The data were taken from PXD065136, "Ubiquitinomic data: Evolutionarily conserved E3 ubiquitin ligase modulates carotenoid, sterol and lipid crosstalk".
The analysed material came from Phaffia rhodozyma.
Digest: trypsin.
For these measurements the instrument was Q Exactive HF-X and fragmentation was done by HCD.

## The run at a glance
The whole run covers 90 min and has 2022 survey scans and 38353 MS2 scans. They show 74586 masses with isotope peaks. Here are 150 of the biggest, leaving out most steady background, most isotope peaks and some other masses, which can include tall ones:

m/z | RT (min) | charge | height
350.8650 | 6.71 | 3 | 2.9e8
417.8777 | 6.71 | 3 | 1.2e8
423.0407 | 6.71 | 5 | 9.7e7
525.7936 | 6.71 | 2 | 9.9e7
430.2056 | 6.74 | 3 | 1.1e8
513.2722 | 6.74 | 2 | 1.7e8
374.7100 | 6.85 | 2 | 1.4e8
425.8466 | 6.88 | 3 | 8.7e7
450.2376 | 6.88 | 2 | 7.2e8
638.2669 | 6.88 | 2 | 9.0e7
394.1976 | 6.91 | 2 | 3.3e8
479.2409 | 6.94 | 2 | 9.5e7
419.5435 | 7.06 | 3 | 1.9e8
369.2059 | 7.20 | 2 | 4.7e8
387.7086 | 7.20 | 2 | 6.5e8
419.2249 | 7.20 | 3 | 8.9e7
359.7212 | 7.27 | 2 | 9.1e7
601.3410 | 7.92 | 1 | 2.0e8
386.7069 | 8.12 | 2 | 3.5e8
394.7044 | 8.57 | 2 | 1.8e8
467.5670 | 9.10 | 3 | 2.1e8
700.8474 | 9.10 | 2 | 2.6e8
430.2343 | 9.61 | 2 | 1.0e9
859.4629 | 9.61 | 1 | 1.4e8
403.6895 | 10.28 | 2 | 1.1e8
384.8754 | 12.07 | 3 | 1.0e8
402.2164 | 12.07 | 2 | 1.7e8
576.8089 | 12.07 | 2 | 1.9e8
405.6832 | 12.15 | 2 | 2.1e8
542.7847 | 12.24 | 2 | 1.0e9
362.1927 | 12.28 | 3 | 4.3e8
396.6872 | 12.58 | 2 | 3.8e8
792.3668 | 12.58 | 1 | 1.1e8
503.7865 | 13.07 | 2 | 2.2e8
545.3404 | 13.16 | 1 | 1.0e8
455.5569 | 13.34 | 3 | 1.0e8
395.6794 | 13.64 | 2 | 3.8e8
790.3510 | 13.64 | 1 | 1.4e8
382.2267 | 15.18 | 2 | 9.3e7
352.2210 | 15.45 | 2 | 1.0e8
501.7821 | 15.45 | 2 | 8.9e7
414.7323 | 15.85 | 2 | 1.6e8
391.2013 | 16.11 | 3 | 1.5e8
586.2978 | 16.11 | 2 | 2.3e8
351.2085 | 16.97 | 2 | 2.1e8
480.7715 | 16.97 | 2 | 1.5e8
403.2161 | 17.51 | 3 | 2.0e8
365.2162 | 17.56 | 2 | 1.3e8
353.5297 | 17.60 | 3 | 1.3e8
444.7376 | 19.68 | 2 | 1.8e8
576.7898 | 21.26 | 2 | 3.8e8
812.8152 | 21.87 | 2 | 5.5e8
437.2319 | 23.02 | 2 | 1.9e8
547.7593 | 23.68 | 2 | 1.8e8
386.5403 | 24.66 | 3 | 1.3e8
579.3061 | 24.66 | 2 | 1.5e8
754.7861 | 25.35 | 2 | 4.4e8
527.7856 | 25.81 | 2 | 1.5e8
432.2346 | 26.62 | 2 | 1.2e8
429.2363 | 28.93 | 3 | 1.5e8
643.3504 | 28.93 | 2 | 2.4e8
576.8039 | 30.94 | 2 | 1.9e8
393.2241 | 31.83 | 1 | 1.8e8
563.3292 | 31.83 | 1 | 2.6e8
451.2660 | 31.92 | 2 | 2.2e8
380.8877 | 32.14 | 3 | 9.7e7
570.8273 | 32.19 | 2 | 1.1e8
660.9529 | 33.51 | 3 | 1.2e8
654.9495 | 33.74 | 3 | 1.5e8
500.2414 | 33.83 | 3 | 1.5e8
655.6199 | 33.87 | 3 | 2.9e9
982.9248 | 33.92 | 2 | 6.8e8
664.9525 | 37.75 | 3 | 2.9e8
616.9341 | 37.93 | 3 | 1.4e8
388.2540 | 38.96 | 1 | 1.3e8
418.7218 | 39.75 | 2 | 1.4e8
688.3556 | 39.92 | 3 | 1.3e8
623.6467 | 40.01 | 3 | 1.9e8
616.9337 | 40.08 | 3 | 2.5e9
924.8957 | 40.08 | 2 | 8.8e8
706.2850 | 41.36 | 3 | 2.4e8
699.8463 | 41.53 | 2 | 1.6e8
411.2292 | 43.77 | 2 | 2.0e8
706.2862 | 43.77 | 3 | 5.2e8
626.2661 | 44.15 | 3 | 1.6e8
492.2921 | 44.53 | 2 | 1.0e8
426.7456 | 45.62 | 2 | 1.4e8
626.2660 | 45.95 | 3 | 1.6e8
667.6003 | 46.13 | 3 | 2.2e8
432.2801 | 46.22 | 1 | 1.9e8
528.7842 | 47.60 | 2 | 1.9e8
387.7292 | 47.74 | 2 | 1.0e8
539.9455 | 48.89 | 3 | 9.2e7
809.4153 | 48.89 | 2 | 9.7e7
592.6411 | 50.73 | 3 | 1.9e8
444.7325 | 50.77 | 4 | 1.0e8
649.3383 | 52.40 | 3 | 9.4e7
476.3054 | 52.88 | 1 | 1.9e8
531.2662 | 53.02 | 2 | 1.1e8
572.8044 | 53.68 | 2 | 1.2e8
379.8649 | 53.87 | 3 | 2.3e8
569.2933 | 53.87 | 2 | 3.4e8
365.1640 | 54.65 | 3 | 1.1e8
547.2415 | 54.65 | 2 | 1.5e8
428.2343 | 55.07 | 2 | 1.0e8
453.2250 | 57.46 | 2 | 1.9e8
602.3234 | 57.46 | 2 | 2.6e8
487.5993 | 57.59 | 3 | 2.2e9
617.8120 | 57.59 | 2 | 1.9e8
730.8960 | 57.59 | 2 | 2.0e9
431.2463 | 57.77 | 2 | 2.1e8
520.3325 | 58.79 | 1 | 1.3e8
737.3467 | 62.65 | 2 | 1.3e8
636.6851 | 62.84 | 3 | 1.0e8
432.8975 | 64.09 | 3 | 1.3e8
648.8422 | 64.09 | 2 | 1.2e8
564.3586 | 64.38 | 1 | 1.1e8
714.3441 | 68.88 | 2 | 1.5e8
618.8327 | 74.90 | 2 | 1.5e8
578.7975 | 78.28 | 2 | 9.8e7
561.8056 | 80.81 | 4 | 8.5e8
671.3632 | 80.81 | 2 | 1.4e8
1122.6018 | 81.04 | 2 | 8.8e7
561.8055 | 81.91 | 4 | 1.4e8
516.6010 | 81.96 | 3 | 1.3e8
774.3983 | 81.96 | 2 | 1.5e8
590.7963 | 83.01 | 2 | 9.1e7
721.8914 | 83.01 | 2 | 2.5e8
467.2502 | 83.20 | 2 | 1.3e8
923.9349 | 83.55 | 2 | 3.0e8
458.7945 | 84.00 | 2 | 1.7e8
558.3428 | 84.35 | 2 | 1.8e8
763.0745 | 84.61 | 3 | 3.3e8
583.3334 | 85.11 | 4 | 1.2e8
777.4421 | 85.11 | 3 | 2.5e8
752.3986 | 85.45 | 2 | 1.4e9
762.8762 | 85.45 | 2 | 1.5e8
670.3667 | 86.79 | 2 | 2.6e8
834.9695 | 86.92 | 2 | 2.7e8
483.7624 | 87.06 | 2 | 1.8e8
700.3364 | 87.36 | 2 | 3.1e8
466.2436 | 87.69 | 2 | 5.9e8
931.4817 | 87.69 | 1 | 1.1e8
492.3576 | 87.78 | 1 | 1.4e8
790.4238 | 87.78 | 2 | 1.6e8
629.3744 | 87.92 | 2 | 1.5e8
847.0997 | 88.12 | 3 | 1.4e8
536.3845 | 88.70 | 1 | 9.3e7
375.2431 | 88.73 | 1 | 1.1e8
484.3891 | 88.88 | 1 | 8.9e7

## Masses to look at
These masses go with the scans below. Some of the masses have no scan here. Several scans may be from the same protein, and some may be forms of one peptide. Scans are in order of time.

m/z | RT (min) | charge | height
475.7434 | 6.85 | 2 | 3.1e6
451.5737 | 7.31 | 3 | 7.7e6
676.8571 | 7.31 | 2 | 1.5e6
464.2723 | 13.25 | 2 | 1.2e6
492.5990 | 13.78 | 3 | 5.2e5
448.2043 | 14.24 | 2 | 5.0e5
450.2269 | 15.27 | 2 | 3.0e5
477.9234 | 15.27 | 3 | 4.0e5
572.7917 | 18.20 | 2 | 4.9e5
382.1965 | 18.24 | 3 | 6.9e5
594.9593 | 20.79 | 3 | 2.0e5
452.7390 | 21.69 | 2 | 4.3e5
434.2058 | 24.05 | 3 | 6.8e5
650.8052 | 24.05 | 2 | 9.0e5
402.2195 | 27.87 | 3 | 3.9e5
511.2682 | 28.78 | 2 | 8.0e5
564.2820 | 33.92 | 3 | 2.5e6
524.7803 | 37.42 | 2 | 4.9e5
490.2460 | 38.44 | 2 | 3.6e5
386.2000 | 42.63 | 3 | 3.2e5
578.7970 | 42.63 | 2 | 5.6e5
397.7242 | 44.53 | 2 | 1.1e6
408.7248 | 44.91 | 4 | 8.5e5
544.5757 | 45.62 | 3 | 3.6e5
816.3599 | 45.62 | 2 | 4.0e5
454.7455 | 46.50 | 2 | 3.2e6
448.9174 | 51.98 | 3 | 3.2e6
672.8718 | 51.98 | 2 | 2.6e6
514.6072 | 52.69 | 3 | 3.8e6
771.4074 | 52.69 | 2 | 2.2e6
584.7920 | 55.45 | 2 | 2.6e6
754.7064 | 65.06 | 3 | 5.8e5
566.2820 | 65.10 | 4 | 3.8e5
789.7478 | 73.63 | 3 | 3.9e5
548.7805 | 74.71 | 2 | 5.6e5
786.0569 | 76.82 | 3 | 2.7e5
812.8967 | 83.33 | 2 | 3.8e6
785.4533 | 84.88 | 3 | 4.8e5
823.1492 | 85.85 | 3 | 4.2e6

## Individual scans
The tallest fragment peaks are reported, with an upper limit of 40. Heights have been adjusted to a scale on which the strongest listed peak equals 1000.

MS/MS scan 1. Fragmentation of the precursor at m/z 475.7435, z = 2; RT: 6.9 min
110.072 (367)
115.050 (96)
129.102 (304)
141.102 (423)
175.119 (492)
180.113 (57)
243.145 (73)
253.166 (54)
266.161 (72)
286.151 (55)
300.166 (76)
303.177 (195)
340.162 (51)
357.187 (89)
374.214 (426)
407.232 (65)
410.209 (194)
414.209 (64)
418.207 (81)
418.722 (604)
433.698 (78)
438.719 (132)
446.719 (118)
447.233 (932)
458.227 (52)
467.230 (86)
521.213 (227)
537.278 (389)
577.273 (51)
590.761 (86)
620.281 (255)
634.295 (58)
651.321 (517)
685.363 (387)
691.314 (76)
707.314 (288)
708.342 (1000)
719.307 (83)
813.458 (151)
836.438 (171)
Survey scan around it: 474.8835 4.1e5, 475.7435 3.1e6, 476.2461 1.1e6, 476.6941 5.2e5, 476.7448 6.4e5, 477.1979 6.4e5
Ion assignments: 175.119: y1 | 303.177: y2 | 374.214: y3 | 537.278: y4 | 651.321: y5 | 708.342: y6 | 300.166: b2 | 414.209: b3 | 577.273: b4 | 286.151: y2-NH3 | 357.187: y3-NH3 | 634.295: y5-NH3 | 691.314: y6-NH3 | 467.230: precursor-NH3++
Best hit: K[GG]GNYAQR
How sure: 0.99
Other contenders: -
Source protein: Histone H2A (A0A0F7SGU4, Phaffia rhodozyma)

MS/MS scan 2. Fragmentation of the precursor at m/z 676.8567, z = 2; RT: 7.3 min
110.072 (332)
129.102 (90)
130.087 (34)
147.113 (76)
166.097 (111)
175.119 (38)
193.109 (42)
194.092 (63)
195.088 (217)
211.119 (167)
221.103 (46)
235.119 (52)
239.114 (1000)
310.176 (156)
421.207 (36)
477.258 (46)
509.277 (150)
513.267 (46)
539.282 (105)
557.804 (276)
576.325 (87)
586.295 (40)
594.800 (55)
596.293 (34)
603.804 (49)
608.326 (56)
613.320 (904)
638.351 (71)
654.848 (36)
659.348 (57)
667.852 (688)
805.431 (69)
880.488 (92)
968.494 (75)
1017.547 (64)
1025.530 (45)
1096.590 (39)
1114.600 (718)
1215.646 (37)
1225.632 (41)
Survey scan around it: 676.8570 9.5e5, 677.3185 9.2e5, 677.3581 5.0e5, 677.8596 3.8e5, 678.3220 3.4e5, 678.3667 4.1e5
Ion assignments: 147.113: y1 | 310.176: y2 | 539.282: y4 | 638.351: y5 | 880.488: y6 | 1017.547: y7 | 509.277: y7++ | 1114.600: y8 | 557.804: y8++ | 1215.646: y9 | 608.326: y9++ | 239.114: b2 | 603.804: b9++ | 129.102: y1-H2O | 130.087: y1-NH3 | 421.207: y3-NH3 | 1096.590: y8-H2O | 221.103: b2-H2O | 1025.530: b8-H2O | 513.267: b8-H2O++ | 594.800: b9-H2O++ | 211.119: a2 | 667.852: precursor-H2O++ | 235.119: internal PH | 477.258: internal PHK[GG] | 576.325: internal PHK[GG]V | 805.431: internal PHK[GG]VTQ | 110.072: immonium H
Best hit: HTPHK[GG]VTQYK
How sure: 0.99
Other contenders: -
Source protein: Large ribosomal subunit protein eL42 (RPL44, O59870, Phaffia rhodozyma)

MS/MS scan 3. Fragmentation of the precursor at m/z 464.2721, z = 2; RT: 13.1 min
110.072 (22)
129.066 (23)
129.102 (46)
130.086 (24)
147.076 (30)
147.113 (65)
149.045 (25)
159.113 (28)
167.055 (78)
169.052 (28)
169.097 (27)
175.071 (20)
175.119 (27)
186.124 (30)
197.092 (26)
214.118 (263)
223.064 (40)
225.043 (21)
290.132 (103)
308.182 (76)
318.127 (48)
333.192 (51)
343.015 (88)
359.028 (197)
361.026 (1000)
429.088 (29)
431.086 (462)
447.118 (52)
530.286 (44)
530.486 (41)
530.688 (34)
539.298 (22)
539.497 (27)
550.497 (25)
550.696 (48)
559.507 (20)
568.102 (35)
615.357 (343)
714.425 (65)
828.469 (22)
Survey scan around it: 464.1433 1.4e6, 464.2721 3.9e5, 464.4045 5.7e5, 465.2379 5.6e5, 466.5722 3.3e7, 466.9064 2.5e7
Ion assignments: 175.119: y1 | 615.357: y4 | 308.182: y4++ | 714.425: y5 | 828.469: y6 | 214.118: b2 | 197.092: b2-NH3 | 186.124: a2
Best hit: VNVPK[GG]TR
How sure: 0.98
Other contenders: -
Source protein: Large ribosomal subunit protein eL42 (RPL44, O59870, Phaffia rhodozyma)

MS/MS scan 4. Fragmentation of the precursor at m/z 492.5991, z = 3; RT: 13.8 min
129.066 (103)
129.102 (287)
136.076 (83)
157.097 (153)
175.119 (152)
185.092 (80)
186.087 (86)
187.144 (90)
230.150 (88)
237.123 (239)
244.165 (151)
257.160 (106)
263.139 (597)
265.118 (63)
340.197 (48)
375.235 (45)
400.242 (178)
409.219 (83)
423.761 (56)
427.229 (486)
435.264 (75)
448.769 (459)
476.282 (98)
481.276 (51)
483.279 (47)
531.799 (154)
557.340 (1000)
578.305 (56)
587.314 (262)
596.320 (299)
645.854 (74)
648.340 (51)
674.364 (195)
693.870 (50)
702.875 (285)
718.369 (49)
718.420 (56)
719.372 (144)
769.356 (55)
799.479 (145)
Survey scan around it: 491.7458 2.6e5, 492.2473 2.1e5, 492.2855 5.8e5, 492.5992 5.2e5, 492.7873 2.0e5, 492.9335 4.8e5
Ion assignments: 175.119: y1 | 375.235: y3 | 476.282: y4 | 718.420: y5 | 423.761: y6++ | 481.276: y7++ | 531.799: y8++ | 596.320: y9++ | 645.854: y10++ | 674.364: y11++ | 702.875: y12++ | 129.066: b2 | 186.087: b3 | 587.314: y9-H2O++ | 693.870: y12-H2O++
Best hit: AGGVETDKK[GG]TLSR
How sure: 0.95
Other contenders: AGGVETDK[GG]KTLSR (prob. 0.05)
Source protein: a variant or close relative of Histone H2A (A0A0F7SGU4, Phaffia rhodozyma)

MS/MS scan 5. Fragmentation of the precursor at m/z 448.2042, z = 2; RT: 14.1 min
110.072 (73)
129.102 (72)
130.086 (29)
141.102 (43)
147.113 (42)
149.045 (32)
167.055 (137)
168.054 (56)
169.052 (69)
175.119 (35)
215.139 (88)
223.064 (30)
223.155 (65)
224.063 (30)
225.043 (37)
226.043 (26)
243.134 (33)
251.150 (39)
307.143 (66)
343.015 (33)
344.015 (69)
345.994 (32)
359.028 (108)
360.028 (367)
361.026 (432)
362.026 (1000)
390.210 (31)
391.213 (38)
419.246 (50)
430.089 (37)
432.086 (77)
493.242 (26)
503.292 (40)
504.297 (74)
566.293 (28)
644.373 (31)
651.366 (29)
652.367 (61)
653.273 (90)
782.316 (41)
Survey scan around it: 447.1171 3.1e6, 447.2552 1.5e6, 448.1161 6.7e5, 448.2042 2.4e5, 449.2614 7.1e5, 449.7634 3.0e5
Ion assignments: 147.113: y1 | 307.143: y2 | 493.242: y4 | 653.273: y5 | 782.316: y6 | 243.134: b2 | 129.102: y1-H2O | 130.086: y1-NH3 | 215.139: a2
Best hit: LEC[Carbamidomethyl]SVC[Carbamidomethyl]K
How sure: 0.90
Other contenders: -
Source protein: Large ribosomal subunit protein eL42 (RPL44, O59870, Phaffia rhodozyma)

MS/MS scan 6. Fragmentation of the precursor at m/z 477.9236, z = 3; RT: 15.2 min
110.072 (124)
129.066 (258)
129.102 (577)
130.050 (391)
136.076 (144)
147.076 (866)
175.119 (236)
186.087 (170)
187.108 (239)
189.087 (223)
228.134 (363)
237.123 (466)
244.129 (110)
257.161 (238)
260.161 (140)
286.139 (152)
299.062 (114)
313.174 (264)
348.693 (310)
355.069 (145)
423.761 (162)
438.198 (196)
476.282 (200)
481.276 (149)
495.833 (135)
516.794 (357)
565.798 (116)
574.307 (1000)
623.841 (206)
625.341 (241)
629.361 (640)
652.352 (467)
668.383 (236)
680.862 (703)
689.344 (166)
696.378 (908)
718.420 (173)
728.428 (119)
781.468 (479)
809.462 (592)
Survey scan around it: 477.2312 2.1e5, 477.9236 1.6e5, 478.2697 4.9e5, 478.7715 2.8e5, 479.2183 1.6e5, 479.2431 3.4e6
Ion assignments: 175.119: y1 | 476.282: y4 | 718.420: y5 | 423.761: y6++ | 481.276: y7++ | 516.794: y8++ | 574.307: y9++ | 623.841: y10++ | 652.352: y11++ | 680.862: y12++ | 129.066: b2 | 186.087: b3 | 565.798: y9-NH3++ | 286.139: internal VDA
Best hit: AGGVDADKK[GG]TLSR
How sure: 0.90
Other contenders: AGGVDADK[GG]KTLSR (prob. 0.05)
Source protein: Histone H2A (A0A0F7SGU4, Phaffia rhodozyma)

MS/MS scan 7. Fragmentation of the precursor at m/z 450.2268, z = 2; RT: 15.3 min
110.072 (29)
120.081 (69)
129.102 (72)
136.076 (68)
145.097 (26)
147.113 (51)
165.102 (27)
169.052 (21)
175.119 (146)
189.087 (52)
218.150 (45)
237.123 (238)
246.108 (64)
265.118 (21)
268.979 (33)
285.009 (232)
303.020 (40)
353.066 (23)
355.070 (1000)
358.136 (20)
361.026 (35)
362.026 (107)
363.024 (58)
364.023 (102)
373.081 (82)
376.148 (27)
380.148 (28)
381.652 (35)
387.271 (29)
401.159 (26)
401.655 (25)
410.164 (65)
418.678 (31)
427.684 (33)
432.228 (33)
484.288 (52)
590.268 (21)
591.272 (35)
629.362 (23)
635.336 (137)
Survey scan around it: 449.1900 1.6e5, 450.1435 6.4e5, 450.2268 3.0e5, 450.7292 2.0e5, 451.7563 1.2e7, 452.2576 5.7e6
Ion assignments: 147.113: y1 | 635.336: y6 | 265.118: b2 | 129.102: y1-H2O | 237.123: a2 | 136.076: immonium Y
Best hit: TYSSNSIK
How sure: 0.90
Other contenders: -
Source protein: non-specific serine/threonine protein kinase (A0A0F7SRS0, Phaffia rhodozyma)

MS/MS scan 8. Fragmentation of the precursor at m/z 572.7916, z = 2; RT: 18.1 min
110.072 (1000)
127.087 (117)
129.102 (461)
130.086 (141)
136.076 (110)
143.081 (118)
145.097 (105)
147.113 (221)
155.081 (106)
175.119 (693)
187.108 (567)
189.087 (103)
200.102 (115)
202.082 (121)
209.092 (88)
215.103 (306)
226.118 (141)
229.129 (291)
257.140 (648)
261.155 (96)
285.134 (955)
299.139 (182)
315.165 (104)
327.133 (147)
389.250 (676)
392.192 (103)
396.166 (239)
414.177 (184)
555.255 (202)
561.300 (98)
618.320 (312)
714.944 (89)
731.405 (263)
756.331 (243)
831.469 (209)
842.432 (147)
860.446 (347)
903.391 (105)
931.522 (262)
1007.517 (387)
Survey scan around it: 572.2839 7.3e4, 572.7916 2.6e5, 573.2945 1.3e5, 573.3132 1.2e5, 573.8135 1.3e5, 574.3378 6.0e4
Ion assignments: 147.113: y1 | 389.250: y2 | 561.300: y4 | 618.320: y5 | 731.405: y6 | 860.446: y7 | 1007.517: y8 | 285.134: b2 | 414.177: b3 | 756.331: b7 | 129.102: y1-H2O | 130.086: y1-NH3 | 842.432: y7-H2O | 396.166: b3-H2O | 257.140: a2 | 110.072: immonium H
Best hit: HFELGGDK[GG]K
How sure: 0.99
Other contenders: -
Source protein: Large ribosomal subunit protein eL42 (RPL44, O59870, Phaffia rhodozyma)

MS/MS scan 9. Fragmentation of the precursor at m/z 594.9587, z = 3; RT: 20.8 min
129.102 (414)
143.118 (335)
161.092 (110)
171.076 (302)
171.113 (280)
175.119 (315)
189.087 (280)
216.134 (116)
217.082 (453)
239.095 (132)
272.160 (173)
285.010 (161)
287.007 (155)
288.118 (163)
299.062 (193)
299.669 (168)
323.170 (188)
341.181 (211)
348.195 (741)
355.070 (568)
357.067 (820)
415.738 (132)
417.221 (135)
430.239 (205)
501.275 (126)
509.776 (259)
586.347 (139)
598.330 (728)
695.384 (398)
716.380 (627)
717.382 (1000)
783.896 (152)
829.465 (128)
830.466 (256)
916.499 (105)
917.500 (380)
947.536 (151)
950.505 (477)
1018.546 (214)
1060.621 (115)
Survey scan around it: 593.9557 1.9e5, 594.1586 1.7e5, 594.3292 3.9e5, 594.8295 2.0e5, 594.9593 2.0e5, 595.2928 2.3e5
Ion assignments: 175.119: y1 | 430.239: y4 | 501.275: y5 | 598.330: y6 | 299.669: y6++ | 695.384: y7 | 348.195: y7++ | 950.505: y10 | 783.896: y16++ | 217.082: b2 | 288.118: b3 | 189.087: a2
Best hit: TDASNESKPSAPPAPSAR
How sure: 0.90
Other contenders: -
Source protein: Spindle pole body protein (A0A0F7SFE3, Phaffia rhodozyma)

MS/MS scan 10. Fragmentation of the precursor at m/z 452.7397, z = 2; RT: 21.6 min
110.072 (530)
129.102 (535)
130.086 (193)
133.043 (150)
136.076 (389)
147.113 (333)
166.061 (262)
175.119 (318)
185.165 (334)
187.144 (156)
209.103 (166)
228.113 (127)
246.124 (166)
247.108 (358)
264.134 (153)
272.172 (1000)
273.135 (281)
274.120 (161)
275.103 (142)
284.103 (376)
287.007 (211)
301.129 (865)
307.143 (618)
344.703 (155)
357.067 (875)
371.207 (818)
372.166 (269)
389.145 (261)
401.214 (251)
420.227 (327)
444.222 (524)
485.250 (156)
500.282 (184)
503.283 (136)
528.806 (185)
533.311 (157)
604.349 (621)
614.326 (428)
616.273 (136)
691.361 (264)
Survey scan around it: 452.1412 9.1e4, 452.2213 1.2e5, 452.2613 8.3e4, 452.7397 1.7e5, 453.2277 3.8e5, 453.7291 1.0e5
Ion assignments: 147.113: y1 | 307.143: y2 | 420.227: y3 | 533.311: y4 | 604.349: y5 | 371.207: y6++ | 301.129: b2 | 372.166: b3 | 485.250: b4 | 129.102: y1-H2O | 130.086: y1-NH3 | 273.135: a2 | 444.222: precursor-NH3++ | 209.103: internal HA | 274.120: internal IC[Carbamidomethyl] | 110.072: immonium H | 133.043: immonium C(cam) | 136.076: immonium Y
Best hit: YHAIIC[Carbamidomethyl]K
How sure: 0.99
Other contenders: -
Source protein: Chromatin remodeling complex WSTF-ISWI, large subunit (Contains heterochromatin localization, PHD and BROMO domains) (A0A0F7SE84, Phaffia rhodozyma)

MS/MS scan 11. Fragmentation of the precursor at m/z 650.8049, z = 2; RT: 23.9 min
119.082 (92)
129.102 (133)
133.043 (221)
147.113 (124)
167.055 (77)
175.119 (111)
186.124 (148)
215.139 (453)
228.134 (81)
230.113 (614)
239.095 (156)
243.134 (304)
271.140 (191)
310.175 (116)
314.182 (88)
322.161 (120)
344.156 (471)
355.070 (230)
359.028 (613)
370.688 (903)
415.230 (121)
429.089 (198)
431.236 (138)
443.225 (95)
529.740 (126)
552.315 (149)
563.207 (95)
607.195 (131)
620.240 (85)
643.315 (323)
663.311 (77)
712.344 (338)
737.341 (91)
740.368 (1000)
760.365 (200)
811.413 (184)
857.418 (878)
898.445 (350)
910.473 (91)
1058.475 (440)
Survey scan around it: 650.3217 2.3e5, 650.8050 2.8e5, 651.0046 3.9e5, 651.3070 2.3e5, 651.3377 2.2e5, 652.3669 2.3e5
Compared with scan 5, the neutral mass is about 405.20 Da heavier. Recurring here: that scan's b2 and y1. Moved by the same mass: scan 5's y2 to 712.344 (y4 here), y4 to 898.445 (y6 here), y5 to 1058.475 (y7 here).
Ion assignments: 147.113: y1 | 310.175: y2 | 552.315: y3 | 712.344: y4 | 811.413: y5 | 898.445: y6 | 1058.475: y7 | 529.740: y7++ | 243.134: b2 | 129.102: y1-H2O | 215.139: a2 | 133.043: immonium C(cam)
Best hit: LEC[Carbamidomethyl]SVC[Carbamidomethyl]K[GG]YK
How sure: 0.99
Other contenders: -
Source protein: Large ribosomal subunit protein eL42 (RPL44, O59870, Phaffia rhodozyma)

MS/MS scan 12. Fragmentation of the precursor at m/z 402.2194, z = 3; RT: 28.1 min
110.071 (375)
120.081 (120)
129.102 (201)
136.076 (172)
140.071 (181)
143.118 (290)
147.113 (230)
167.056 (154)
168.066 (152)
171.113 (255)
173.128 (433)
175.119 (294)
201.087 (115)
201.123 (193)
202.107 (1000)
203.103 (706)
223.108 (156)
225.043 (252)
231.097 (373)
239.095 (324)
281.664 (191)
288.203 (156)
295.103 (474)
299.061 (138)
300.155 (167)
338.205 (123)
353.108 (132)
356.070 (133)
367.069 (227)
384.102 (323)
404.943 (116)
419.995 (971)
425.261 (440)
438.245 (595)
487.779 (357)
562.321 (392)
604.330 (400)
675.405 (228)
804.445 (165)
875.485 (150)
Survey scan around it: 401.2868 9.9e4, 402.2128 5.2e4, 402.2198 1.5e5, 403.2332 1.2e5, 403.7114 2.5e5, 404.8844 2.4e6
Ion assignments: 175.119: y1 | 288.203: y2 | 425.261: y3 | 562.321: y4 | 281.664: y4++ | 675.405: y5 | 338.205: y5++ | 804.445: y6 | 875.485: y7 | 438.245: y7++ | 487.779: y8++ | 231.097: b2 | 203.103: a2 | 300.155: internal EVA | 110.071: immonium H
Best hit: TEVAELHHLR
How sure: 0.99
Other contenders: -
Source protein: Spindle pole body protein (A0A0F7SFE3, Phaffia rhodozyma)

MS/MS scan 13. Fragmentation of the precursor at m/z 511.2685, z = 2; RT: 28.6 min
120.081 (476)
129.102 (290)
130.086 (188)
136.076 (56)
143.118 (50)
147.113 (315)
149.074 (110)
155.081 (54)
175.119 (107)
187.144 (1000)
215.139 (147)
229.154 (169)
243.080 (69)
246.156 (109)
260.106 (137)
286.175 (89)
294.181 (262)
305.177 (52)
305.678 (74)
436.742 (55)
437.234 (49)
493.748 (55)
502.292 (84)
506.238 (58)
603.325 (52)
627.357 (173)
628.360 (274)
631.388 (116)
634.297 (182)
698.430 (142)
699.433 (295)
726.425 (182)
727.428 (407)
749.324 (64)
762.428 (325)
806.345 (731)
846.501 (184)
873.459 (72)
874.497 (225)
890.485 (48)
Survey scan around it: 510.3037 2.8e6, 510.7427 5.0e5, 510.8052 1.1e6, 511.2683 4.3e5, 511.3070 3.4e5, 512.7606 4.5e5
Ion assignments: 175.119: y1 | 631.388: y4 | 762.428: y5 | 890.485: y6 | 260.106: b2 | 873.459: y6-NH3 | 436.742: y6-H2O++ | 437.234: y6-NH3++ | 243.080: b2-NH3
Best hit: MQMTLK[GG]R
How sure: 0.90
Other contenders: -
Source protein: Large ribosomal subunit protein eL42 (RPL44, O59870, Phaffia rhodozyma)
Looks chimeric with: TLGDQMEAR, 2+, precursor 510.74. Ions: 215.139: b2 | 246.156: y2 | 506.238: y4 | 634.297: y5 | 749.324: y6 | 806.345: y7

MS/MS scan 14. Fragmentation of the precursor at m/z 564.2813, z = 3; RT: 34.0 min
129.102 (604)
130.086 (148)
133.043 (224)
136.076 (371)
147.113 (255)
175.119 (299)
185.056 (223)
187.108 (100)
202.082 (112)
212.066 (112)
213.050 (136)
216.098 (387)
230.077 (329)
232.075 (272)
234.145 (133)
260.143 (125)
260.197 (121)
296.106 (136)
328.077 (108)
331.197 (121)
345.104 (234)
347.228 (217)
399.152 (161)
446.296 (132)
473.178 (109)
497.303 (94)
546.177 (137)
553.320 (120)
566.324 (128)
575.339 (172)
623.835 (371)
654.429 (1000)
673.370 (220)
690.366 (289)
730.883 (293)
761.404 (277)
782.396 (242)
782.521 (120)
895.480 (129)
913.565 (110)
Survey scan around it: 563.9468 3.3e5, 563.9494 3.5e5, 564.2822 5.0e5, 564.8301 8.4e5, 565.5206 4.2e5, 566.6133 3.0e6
Ion assignments: 147.113: y1 | 260.197: y2 | 347.228: y3 | 446.296: y4 | 575.339: y5 | 690.366: y6 | 761.404: y7 | 566.324: y9++ | 623.835: y10++ | 673.370: y11++ | 730.883: y12++ | 230.077: b2 | 345.104: b3 | 129.102: y1-H2O | 130.086: y1-NH3 | 212.066: b2-H2O | 213.050: b2-NH3 | 328.077: b3-NH3 | 202.082: a2 | 187.108: internal VS
Best hit: DNDVDK[GG]KADEVSLK picked at isotope +1
How sure: 0.60
Other contenders: DNDVDKK[GG]ADEVSLK picked at isotope +1 (prob. 0.35)
Source protein: Xanthine uracil permease (A0A0F7SNW9, Phaffia rhodozyma)

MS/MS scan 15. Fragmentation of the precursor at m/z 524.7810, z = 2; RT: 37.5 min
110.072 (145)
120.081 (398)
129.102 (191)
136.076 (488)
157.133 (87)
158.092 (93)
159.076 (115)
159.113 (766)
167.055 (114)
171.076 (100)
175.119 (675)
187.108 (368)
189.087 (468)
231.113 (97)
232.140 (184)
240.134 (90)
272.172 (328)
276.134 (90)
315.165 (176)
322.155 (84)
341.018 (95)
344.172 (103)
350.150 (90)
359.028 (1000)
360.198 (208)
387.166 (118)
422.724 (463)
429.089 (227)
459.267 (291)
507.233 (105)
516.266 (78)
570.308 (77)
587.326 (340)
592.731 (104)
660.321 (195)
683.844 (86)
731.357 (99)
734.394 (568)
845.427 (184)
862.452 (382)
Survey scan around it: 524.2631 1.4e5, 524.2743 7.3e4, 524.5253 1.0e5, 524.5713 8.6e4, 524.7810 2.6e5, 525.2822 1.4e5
Ion assignments: 175.119: y1 | 232.140: y2 | 360.198: y3 | 459.267: y4 | 587.326: y5 | 734.394: y6 | 862.452: y7 | 187.108: b2 | 315.165: b3 | 158.092: y1-NH3 | 845.427: y7-NH3 | 159.113: a2 | 516.266: precursor-NH3++ | 276.134: internal QF | 120.081: immonium F
Best hit: SVQFQVQGR
How sure: 0.99
Other contenders: -
Source protein: Chromatin remodeling complex WSTF-ISWI, large subunit (Contains heterochromatin localization, PHD and BROMO domains) (A0A0F7SE84, Phaffia rhodozyma)

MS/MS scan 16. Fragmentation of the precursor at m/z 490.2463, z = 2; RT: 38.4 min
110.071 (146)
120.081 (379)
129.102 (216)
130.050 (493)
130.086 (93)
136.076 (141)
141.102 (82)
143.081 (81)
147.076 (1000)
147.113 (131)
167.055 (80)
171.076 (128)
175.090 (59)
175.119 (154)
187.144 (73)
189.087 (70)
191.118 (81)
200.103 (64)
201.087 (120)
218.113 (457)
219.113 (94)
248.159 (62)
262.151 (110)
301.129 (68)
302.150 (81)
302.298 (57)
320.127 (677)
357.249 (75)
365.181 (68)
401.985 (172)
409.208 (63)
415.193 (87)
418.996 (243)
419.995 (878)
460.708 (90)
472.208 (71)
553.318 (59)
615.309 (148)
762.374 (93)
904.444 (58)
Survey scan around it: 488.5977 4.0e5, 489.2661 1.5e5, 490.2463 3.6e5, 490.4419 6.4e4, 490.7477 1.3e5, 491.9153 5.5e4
Ion assignments: 147.076: y1 | 218.113: y2 | 365.181: y3 | 415.193: b3 | 615.309: b5 | 762.374: b6 | 130.050: y1-NH3 | 200.103: y2-H2O | 201.087: y2-NH3 | 904.444: y7-H2O | 120.081: immonium F
Best hit: GK[GG]DSIFAQ
How sure: 0.98
Other contenders: -
Source protein: Large ribosomal subunit protein eL42 (RPL44, O59870, Phaffia rhodozyma)

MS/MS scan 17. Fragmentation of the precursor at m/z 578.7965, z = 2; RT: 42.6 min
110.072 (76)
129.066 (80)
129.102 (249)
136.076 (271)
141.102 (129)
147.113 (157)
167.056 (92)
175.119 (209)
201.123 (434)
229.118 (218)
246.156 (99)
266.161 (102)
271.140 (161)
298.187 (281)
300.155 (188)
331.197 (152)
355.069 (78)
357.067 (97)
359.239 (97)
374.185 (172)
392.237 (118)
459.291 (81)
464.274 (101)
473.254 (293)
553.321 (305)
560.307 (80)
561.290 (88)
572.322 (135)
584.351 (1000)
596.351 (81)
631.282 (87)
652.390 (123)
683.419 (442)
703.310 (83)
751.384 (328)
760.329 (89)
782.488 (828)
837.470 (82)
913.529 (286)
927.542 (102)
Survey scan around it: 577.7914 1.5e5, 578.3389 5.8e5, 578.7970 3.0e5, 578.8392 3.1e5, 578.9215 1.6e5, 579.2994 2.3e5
Ion assignments: 147.113: y1 | 751.384: y6 | 129.102: y1-H2O | 136.076: immonium Y
Best hit: YK[GG]MQMTLK
How sure: 0.90
Other contenders: -
Source protein: Large ribosomal subunit protein eL42 (RPL44, O59870, Phaffia rhodozyma)

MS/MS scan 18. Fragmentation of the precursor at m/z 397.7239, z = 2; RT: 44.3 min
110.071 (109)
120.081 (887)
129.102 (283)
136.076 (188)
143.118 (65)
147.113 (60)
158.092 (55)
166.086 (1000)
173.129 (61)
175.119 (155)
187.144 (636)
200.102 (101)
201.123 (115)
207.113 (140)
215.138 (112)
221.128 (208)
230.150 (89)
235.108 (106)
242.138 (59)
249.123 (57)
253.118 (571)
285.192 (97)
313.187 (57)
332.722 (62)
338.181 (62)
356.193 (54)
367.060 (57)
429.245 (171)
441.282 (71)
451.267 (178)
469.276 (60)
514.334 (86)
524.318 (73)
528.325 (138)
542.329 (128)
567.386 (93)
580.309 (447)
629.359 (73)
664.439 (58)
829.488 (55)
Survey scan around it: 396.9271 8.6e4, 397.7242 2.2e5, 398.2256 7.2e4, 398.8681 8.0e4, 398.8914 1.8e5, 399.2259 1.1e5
Ion assignments: 166.086: y1 | 253.118: y2 | 230.150: b2 | 429.245: b5 | 542.329: b6 | 629.359: b7 | 235.108: y2-H2O | 524.318: b6-H2O | 514.334: a6 | 173.129: internal IS-CO | 200.102: internal GAA | 201.123: internal IS | 313.187: internal GAAI | 120.081: immonium F
Best hit: TKGAAISF
How sure: 0.70
Other contenders: -
Source protein: Large ribosomal subunit protein eL42 (RPL44, O59870, Phaffia rhodozyma), if the peptide is right

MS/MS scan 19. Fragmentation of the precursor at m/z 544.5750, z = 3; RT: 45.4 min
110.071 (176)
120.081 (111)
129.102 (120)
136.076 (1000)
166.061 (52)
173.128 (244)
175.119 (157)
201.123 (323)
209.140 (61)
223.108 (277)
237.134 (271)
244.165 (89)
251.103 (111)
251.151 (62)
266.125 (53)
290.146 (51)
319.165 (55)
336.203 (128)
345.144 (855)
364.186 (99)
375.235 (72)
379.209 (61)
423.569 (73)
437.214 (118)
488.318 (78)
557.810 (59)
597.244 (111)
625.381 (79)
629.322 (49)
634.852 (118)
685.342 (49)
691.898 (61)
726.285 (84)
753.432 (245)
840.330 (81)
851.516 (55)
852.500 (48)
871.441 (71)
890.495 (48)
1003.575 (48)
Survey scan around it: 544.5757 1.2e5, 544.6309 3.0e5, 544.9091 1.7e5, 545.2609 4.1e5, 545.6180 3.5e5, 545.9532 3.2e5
Ion assignments: 175.119: y1 | 290.146: y2 | 437.214: y3 | 597.244: y4 | 726.285: y5 | 840.330: y6 | 629.322: b5 | 120.081: immonium F | 136.076: immonium Y
Best hit: GSK[GG]ELYNEC[Carbamidomethyl]FDR
How sure: 0.99
Other contenders: -
Source protein: Isopenicillin N synthase-like (A0A0F7SSZ9, Phaffia rhodozyma)
Looks chimeric with: SYLHQLHQHILSR, 3+, precursor 544.63. Ions: 251.103: b2 | 364.186: b3 | 375.235: y3 | 488.318: y4 | 625.381: y5 | 753.432: y6 | 890.495: y7 | 1003.575: y8

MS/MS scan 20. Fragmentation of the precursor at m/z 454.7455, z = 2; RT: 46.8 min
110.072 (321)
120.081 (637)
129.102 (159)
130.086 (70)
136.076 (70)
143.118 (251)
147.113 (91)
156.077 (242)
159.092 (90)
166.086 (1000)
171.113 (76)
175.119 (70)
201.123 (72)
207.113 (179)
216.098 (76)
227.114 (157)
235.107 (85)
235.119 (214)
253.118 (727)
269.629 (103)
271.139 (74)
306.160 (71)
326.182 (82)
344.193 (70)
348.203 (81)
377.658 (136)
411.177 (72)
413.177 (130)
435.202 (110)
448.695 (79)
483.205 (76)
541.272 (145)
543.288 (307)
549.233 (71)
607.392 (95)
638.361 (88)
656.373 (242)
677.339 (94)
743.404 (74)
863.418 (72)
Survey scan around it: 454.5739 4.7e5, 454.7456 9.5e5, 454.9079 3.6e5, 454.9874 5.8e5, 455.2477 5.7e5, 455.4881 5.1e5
Ion assignments: 166.086: y1 | 253.118: y2 | 344.193: b2 | 543.288: b5 | 656.373: b6 | 743.404: b7 | 235.107: y2-H2O | 326.182: b2-H2O | 638.361: b6-H2O | 201.123: internal IS | 120.081: immonium F
Best hit: TK[GG]GAAISF
How sure: 0.99
Other contenders: -
Source protein: Large ribosomal subunit protein eL42 (RPL44, O59870, Phaffia rhodozyma)

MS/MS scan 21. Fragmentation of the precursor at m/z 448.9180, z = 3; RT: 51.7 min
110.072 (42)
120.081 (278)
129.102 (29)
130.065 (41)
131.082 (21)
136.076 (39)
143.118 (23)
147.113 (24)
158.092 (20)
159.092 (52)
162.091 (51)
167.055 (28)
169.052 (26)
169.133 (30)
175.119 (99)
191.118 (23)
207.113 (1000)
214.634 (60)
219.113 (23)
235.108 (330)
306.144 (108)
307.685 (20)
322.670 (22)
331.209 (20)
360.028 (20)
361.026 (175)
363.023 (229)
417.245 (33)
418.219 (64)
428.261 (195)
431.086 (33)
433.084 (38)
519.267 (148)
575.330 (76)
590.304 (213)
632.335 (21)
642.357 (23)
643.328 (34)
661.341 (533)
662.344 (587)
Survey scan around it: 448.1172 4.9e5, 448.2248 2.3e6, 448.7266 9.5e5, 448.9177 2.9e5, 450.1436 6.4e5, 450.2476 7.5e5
Ion assignments: 175.119: y1 | 331.209: y3 | 428.261: y4 | 214.634: y4++ | 575.330: y5 | 642.357: b6 | 158.092: y1-NH3 | 131.082: a2 | 120.081: immonium F
Best hit: SAK[GG]AGLQFPVGR
How sure: 0.90
Other contenders: -
Source protein: Histone H2A (A0A0F7SGU4, Phaffia rhodozyma)
Looks chimeric with: SFAATGWR, 2+, precursor 448.22. Ions: 235.108: b2 | 306.144: b3 | 418.219: y3 | 519.267: y4 | 590.304: y5 | 661.341: y6

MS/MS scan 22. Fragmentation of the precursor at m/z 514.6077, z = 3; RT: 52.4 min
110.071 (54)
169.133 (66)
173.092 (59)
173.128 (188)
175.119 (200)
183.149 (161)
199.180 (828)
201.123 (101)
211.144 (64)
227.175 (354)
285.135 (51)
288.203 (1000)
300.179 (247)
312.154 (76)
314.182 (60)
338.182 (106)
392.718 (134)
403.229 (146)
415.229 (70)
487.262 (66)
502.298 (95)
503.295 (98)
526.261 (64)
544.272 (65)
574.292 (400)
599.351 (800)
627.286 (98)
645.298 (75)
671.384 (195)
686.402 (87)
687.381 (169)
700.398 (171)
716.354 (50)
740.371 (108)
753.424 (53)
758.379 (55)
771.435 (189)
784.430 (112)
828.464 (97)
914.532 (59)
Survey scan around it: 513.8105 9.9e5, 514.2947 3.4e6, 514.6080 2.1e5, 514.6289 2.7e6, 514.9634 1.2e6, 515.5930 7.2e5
Ion assignments: 175.119: y1 | 487.262: y4 | 574.292: y5 | 687.381: y6 | 784.430: y7 | 392.718: y7++ | 201.123: b2 | 338.182: b3 | 645.298: b6 | 758.379: b7 | 627.286: b6-H2O | 740.371: b7-H2O | 173.128: a2 | 110.071: immonium H
Best hit: TVHYGSIPLSTNPR
How sure: 0.99
Other contenders: -
Source protein: Isopenicillin N synthase-like (A0A0F7SSZ9, Phaffia rhodozyma)

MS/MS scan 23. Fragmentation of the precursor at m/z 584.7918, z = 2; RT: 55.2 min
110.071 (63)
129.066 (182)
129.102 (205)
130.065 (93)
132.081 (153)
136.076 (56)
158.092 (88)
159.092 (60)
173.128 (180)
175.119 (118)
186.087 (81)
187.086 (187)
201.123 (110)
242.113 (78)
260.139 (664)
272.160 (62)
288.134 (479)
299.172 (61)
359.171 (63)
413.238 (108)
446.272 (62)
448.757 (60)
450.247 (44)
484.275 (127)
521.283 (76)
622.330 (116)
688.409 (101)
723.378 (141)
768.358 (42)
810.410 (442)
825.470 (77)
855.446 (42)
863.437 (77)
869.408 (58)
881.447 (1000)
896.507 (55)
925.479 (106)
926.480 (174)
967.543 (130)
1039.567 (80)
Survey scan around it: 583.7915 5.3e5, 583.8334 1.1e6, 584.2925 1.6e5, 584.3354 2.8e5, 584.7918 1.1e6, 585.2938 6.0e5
Ion assignments: 175.119: y1 | 450.247: y3 | 521.283: y4 | 622.330: y5 | 723.378: y6 | 810.410: y7 | 881.447: y8 | 288.134: b2 | 359.171: b3 | 158.092: y1-NH3 | 863.437: y8-H2O | 260.139: a2 | 159.092: immonium W
Best hit: TWASTTAFQR
How sure: 0.99
Other contenders: -
Source protein: Aldehyde dehydrogenase (A0A0F7SRE1, Phaffia rhodozyma)

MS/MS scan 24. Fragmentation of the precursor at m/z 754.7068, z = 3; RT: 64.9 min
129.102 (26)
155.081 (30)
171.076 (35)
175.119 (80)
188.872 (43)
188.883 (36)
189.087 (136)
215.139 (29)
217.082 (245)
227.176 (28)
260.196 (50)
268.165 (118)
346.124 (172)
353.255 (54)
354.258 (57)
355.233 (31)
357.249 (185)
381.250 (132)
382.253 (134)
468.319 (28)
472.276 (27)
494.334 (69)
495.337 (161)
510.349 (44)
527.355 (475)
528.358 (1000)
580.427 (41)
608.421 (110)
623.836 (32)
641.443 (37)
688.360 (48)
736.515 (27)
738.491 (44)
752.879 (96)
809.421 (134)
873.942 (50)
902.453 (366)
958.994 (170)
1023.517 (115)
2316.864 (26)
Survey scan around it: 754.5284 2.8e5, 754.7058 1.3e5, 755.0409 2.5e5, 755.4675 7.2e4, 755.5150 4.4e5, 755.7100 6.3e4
Ion assignments: 175.119: y1 | 623.836: y9++ | 688.360: y10++ | 752.879: y11++ | 809.421: y12++ | 873.942: y13++ | 902.453: y14++ | 958.994: y15++ | 1023.517: y16++ | 217.082: b2 | 346.124: b3 | 189.087: a2
Best hit: SEELGELEEYGEK[GG]RPINR
How sure: 0.99
Other contenders: -
Source protein: Xanthine uracil permease (A0A0F7SNW9, Phaffia rhodozyma)

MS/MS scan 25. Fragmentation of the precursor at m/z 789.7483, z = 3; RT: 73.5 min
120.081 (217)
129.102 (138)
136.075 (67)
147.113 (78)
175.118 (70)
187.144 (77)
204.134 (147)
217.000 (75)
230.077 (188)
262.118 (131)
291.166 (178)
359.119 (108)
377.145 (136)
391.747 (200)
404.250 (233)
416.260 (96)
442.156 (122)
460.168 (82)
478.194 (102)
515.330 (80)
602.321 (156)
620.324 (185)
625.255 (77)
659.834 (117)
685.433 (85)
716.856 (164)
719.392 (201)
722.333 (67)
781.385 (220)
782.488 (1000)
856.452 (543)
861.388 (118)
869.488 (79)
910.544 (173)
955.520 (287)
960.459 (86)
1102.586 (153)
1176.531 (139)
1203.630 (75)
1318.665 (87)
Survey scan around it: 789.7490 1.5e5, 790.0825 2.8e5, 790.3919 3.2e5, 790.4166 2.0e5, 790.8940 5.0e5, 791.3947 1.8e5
Ion assignments: 175.118: y1 | 416.260: y3 | 515.330: y4 | 685.433: y6 | 782.488: y7 | 391.747: y7++ | 910.544: y8 | 230.077: b2 | 359.119: b3 | 460.168: b4 | 442.156: b4-H2O
Best hit: DNETLAEK[GG]NQSLQPGLVQLR
How sure: 0.90
Other contenders: -
Source protein: Uncharacterized conserved protein (A0A0F7SEH9, Phaffia rhodozyma)

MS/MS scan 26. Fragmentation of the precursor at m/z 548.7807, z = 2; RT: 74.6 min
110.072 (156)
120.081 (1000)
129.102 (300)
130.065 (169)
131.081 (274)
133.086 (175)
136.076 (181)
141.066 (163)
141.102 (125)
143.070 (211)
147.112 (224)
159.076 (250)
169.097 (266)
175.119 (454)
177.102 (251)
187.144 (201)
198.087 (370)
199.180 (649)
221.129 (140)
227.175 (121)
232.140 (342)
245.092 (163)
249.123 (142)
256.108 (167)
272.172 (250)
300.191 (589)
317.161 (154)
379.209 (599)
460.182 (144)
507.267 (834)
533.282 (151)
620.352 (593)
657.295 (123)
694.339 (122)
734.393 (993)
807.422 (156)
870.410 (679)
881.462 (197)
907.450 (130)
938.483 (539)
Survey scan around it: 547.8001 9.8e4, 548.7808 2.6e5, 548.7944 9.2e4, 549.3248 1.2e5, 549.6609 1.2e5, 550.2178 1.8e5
Ion assignments: 175.119: y1 | 232.140: y2 | 379.209: y3 | 507.267: y4 | 620.352: y5 | 734.393: y6 | 881.462: y7 | 938.483: y8 | 159.076: b2 | 141.066: b2-H2O | 198.087: b3-H2O | 460.182: b5-NH3 | 131.081: a2 | 120.081: immonium F
Best hit: GTGFNLQFGR
How sure: 0.99
Other contenders: -
Source protein: Uncharacterized conserved protein (A0A0F7SGQ6, Phaffia rhodozyma)

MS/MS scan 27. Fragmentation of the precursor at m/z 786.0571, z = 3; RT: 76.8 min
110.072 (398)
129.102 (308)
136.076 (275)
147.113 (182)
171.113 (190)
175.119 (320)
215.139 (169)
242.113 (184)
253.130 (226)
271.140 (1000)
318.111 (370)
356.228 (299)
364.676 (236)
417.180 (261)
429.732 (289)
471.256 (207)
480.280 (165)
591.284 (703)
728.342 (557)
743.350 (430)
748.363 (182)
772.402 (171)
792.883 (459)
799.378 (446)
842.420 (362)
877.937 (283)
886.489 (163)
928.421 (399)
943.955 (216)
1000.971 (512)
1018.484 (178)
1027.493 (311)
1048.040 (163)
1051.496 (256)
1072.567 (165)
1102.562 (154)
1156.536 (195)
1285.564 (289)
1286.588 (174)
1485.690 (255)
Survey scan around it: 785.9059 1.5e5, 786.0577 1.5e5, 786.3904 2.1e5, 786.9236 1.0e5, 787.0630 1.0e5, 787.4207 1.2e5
Ion assignments: 175.119: y1 | 591.284: y6 | 728.342: y7 | 364.676: y7++ | 799.378: y8 | 928.421: y9 | 1027.493: y10 | 1156.536: y11 | 1485.690: y14 | 743.350: y14++ | 792.883: y15++ | 842.420: y16++ | 877.937: y17++ | 1000.971: y19++ | 748.363: y20+++ | 356.228: b2 | 471.256: b3 | 772.402: b6 | 171.113: internal AV | 318.111: internal DMA | 417.180: internal DMAV | 110.072: immonium H
Best hit: LK[GG]DMAVVSLEEVEAHGSSNAR
How sure: 0.99
Other contenders: -
Source protein: Xanthine uracil permease (A0A0F7SNW9, Phaffia rhodozyma)

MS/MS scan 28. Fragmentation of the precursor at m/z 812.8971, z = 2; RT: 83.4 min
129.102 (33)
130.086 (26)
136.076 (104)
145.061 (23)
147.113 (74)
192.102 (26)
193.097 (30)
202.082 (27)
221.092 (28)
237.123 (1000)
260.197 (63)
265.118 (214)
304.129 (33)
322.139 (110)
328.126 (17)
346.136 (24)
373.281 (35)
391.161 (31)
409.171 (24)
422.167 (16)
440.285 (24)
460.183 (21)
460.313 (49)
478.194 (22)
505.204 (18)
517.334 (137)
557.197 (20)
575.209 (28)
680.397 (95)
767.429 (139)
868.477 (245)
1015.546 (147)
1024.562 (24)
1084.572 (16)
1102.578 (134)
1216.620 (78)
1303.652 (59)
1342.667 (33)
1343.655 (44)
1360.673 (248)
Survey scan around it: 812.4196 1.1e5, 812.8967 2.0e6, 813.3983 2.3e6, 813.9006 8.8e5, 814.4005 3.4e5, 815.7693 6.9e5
Ion assignments: 147.113: y1 | 260.197: y2 | 373.281: y3 | 460.313: y4 | 517.334: y5 | 680.397: y6 | 767.429: y7 | 868.477: y8 | 1015.546: y9 | 1102.578: y10 | 1216.620: y11 | 1303.652: y12 | 1360.673: y13 | 265.118: b2 | 322.139: b3 | 409.171: b4 | 129.102: y1-H2O | 130.086: y1-NH3 | 1084.572: y10-H2O | 1342.667: y13-H2O | 1343.655: y13-NH3 | 304.129: b3-H2O | 391.161: b4-H2O | 505.204: b5-H2O | 237.123: a2 | 145.061: internal GS | 193.097: internal YG-CO | 202.082: internal SN | 221.092: internal YG | 346.136: internal GSNS | 422.167: internal YGSN | 136.076: immonium Y
Best hit: TYGSNSFTSYGSLLK
How sure: 0.99
Other contenders: -
Source protein: Chromatin remodeling complex WSTF-ISWI, large subunit (Contains heterochromatin localization, PHD and BROMO domains) (A0A0F7SE84, Phaffia rhodozyma)

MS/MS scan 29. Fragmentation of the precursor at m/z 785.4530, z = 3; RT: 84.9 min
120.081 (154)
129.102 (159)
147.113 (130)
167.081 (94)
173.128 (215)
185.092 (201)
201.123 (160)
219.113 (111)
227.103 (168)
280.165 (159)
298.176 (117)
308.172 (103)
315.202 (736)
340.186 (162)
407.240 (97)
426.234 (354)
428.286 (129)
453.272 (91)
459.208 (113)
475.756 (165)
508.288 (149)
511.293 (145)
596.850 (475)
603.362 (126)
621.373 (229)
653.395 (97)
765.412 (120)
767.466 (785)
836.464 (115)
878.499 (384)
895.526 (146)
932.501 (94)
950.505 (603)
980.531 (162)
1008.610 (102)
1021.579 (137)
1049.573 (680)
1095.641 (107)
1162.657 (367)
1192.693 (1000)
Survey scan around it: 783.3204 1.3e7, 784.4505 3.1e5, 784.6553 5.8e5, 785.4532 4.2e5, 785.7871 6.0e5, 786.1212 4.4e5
Ion assignments: 147.113: y1 | 315.202: y3 | 428.286: y4 | 767.466: y7 | 895.526: y8 | 1008.610: y9 | 1095.641: y10 | 1192.693: y11 | 596.850: y11++ | 653.395: y12++ | 308.172: b3 | 407.240: b4 | 508.288: b5 | 621.373: b6 | 836.464: b8 | 950.505: b10 | 475.756: b10++ | 1049.573: b11 | 1162.657: b12 | 129.102: y1-H2O | 201.123: y2-NH3 | 298.176: y3-NH3 | 878.499: y8-NH3 | 603.362: b6-H2O | 932.501: b10-H2O | 1021.579: a11 | 167.081: internal PS-H2O | 185.092: internal PS | 227.103: internal PE | 340.186: internal PEL | 426.234: internal PSIQ | 453.272: internal PELL
Best hit: LGHVTISQGGVLPSIQPELLPAK
How sure: 0.99
Other contenders: -
Source protein: Histone H2A (A0A0F7SGU4, Phaffia rhodozyma)

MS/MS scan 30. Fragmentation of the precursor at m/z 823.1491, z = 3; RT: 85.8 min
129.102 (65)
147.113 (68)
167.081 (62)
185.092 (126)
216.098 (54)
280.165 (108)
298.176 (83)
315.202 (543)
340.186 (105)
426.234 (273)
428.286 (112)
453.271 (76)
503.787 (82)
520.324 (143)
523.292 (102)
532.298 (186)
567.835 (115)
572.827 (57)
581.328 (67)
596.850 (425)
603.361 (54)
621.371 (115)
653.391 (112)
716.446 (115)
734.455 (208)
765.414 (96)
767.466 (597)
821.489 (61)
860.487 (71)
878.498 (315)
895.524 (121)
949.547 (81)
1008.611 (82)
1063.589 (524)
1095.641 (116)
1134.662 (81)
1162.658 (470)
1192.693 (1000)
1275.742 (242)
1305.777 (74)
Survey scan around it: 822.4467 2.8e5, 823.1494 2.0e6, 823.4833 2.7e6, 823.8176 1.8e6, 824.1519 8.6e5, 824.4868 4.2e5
Compared with scan 29, this peptide measures about 113.09 Da heavier. The peaks in common include scan 29's y4, y7, y8, y9, y10, y11, y11++ and y12++. Moved by the same mass: scan 29's b4 to 520.324 (b5 here), b5 to 621.371 (b6 here), b6 to 734.455 (b7 here), b8 to 949.547 (b9 here), b10 to 1063.589 (b11 here).
Ion assignments: 147.113: y1 | 315.202: y3 | 428.286: y4 | 767.466: y7 | 895.524: y8 | 1008.611: y9 | 1095.641: y10 | 1192.693: y11 | 596.850: y11++ | 1305.777: y12 | 653.391: y12++ | 520.324: b5 | 621.371: b6 | 734.455: b7 | 821.489: b8 | 949.547: b9 | 503.787: b10++ | 1063.589: b11 | 532.298: b11++ | 1162.658: b12 | 1275.742: b13 | 129.102: y1-H2O | 298.176: y3-NH3 | 878.498: y8-NH3 | 603.361: b6-H2O | 716.446: b7-H2O | 523.292: b11-H2O++ | 572.827: b12-H2O++ | 1134.662: a12 | 167.081: internal PS-H2O | 185.092: internal PS | 216.098: internal SQ | 340.186: internal PEL | 426.234: internal PSIQ | 453.271: internal PELL
Best hit: LLGHVTISQGGVLPSIQPELLPAK
How sure: 0.99
Other contenders: -
Source protein: Histone H2A (A0A0F7SGU4, Phaffia rhodozyma)

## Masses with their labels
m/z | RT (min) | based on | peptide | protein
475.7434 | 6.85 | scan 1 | K[GG]GNYAQR | Histone H2A (A0A0F7SGU4)
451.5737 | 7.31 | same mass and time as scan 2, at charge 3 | HTPHK[GG]VTQYK | RPL44
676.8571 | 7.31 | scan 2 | HTPHK[GG]VTQYK | RPL44
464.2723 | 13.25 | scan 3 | VNVPK[GG]TR | RPL44
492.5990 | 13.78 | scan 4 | AGGVETDKK[GG]TLSR (site uncertain) | a variant or close relative of Histone H2A (A0A0F7SGU4)
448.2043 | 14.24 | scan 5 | LEC[Carbamidomethyl]SVC[Carbamidomethyl]K | RPL44
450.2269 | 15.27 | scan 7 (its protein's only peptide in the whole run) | TYSSNSIK | non-specific serine/threonine protein kinase (A0A0F7SRS0) (rests on one peptide)
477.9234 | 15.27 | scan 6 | AGGVDADKK[GG]TLSR (site uncertain) | Histone H2A (A0A0F7SGU4)
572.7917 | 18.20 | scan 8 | HFELGGDK[GG]K | RPL44
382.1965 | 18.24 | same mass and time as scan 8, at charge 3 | HFELGGDK[GG]K | RPL44
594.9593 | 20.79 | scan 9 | TDASNESKPSAPPAPSAR | Spindle pole body protein (A0A0F7SFE3)
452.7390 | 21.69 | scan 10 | YHAIIC[Carbamidomethyl]K | Chromatin remodeling complex WSTF-ISWI, large subunit (Contains heterochromatin localization, PHD and BROMO domains) (A0A0F7SE84)
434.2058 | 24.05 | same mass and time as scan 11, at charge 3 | LEC[Carbamidomethyl]SVC[Carbamidomethyl]K[GG]YK | RPL44
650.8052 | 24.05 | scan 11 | LEC[Carbamidomethyl]SVC[Carbamidomethyl]K[GG]YK | RPL44
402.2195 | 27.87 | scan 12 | TEVAELHHLR | Spindle pole body protein (A0A0F7SFE3)
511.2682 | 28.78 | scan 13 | MQMTLK[GG]R | RPL44
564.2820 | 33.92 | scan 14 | DNDVDK[GG]KADEVSLK picked at isotope +1 (site uncertain) | Xanthine uracil permease (A0A0F7SNW9)
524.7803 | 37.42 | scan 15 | SVQFQVQGR | Chromatin remodeling complex WSTF-ISWI, large subunit (Contains heterochromatin localization, PHD and BROMO domains) (A0A0F7SE84)
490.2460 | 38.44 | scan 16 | GK[GG]DSIFAQ | RPL44
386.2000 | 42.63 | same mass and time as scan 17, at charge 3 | YK[GG]MQMTLK | RPL44
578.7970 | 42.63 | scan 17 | YK[GG]MQMTLK | RPL44
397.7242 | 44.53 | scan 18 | TKGAAISF (uncertain) | RPL44, if the peptide is right
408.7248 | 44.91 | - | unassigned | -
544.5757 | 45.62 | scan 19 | GSK[GG]ELYNEC[Carbamidomethyl]FDR | Isopenicillin N synthase-like (A0A0F7SSZ9)
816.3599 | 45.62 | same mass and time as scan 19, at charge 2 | GSK[GG]ELYNEC[Carbamidomethyl]FDR | Isopenicillin N synthase-like (A0A0F7SSZ9)
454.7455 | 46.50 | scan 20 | TK[GG]GAAISF | RPL44
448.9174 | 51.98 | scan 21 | SAK[GG]AGLQFPVGR | Histone H2A (A0A0F7SGU4)
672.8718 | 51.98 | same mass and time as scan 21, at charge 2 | SAK[GG]AGLQFPVGR | Histone H2A (A0A0F7SGU4)
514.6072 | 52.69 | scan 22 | TVHYGSIPLSTNPR | Isopenicillin N synthase-like (A0A0F7SSZ9)
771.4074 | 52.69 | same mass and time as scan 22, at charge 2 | TVHYGSIPLSTNPR | Isopenicillin N synthase-like (A0A0F7SSZ9)
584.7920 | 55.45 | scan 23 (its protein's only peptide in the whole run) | TWASTTAFQR | Aldehyde dehydrogenase (A0A0F7SRE1) (rests on one peptide)
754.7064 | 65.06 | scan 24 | SEELGELEEYGEK[GG]RPINR | Xanthine uracil permease (A0A0F7SNW9)
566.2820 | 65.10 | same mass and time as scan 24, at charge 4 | SEELGELEEYGEK[GG]RPINR | Xanthine uracil permease (A0A0F7SNW9)
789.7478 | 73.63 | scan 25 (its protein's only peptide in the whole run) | DNETLAEK[GG]NQSLQPGLVQLR | Uncharacterized conserved protein (A0A0F7SEH9) (rests on one peptide)
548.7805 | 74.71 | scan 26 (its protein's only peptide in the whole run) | GTGFNLQFGR | Uncharacterized conserved protein (A0A0F7SGQ6) (rests on one peptide)
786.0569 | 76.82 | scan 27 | LK[GG]DMAVVSLEEVEAHGSSNAR | Xanthine uracil permease (A0A0F7SNW9)
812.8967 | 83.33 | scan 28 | TYGSNSFTSYGSLLK | Chromatin remodeling complex WSTF-ISWI, large subunit (Contains heterochromatin localization, PHD and BROMO domains) (A0A0F7SE84)
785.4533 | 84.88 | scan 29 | LGHVTISQGGVLPSIQPELLPAK | Histone H2A (A0A0F7SGU4)
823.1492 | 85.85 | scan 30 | LLGHVTISQGGVLPSIQPELLPAK | Histone H2A (A0A0F7SGU4)

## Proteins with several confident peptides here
- Scans 1, 4, 6, 21, 29 and 30: 6 peptides of Histone H2A (A0A0F7SGU4, Phaffia rhodozyma) or of its close relatives.
- Scans 2, 3, 5, 8, 11, 13, 16, 17 and 20: 9 peptides of Large ribosomal subunit protein eL42 (RPL44, O59870, Phaffia rhodozyma). These scans cover residues 2-8, 20-29, 31-38, 72-87 and 90-106 of its 106 residues. Scan 18 may belong here too.
- Scans 9 and 12: 2 peptides of Spindle pole body protein (A0A0F7SFE3, Phaffia rhodozyma). These scans cover residues 111-120 and 254-271 of its 291 residues.
- Scans 10, 15 and 28: 3 peptides of Chromatin remodeling complex WSTF-ISWI, large subunit (Contains heterochromatin localization, PHD and BROMO domains) (A0A0F7SE84, Phaffia rhodozyma). These scans cover residues 162-170, 201-207 and 622-636 of its 1226 residues.
- Scans 14, 24 and 27: 3 peptides of Xanthine uracil permease (A0A0F7SNW9, Phaffia rhodozyma). These scans cover residues 71-88 and 606-638 of its 642 residues.
- Scans 19 and 22: 2 peptides of Isopenicillin N synthase-like (A0A0F7SSZ9, Phaffia rhodozyma). These scans cover residues 216-227 and 278-291 of its 369 residues.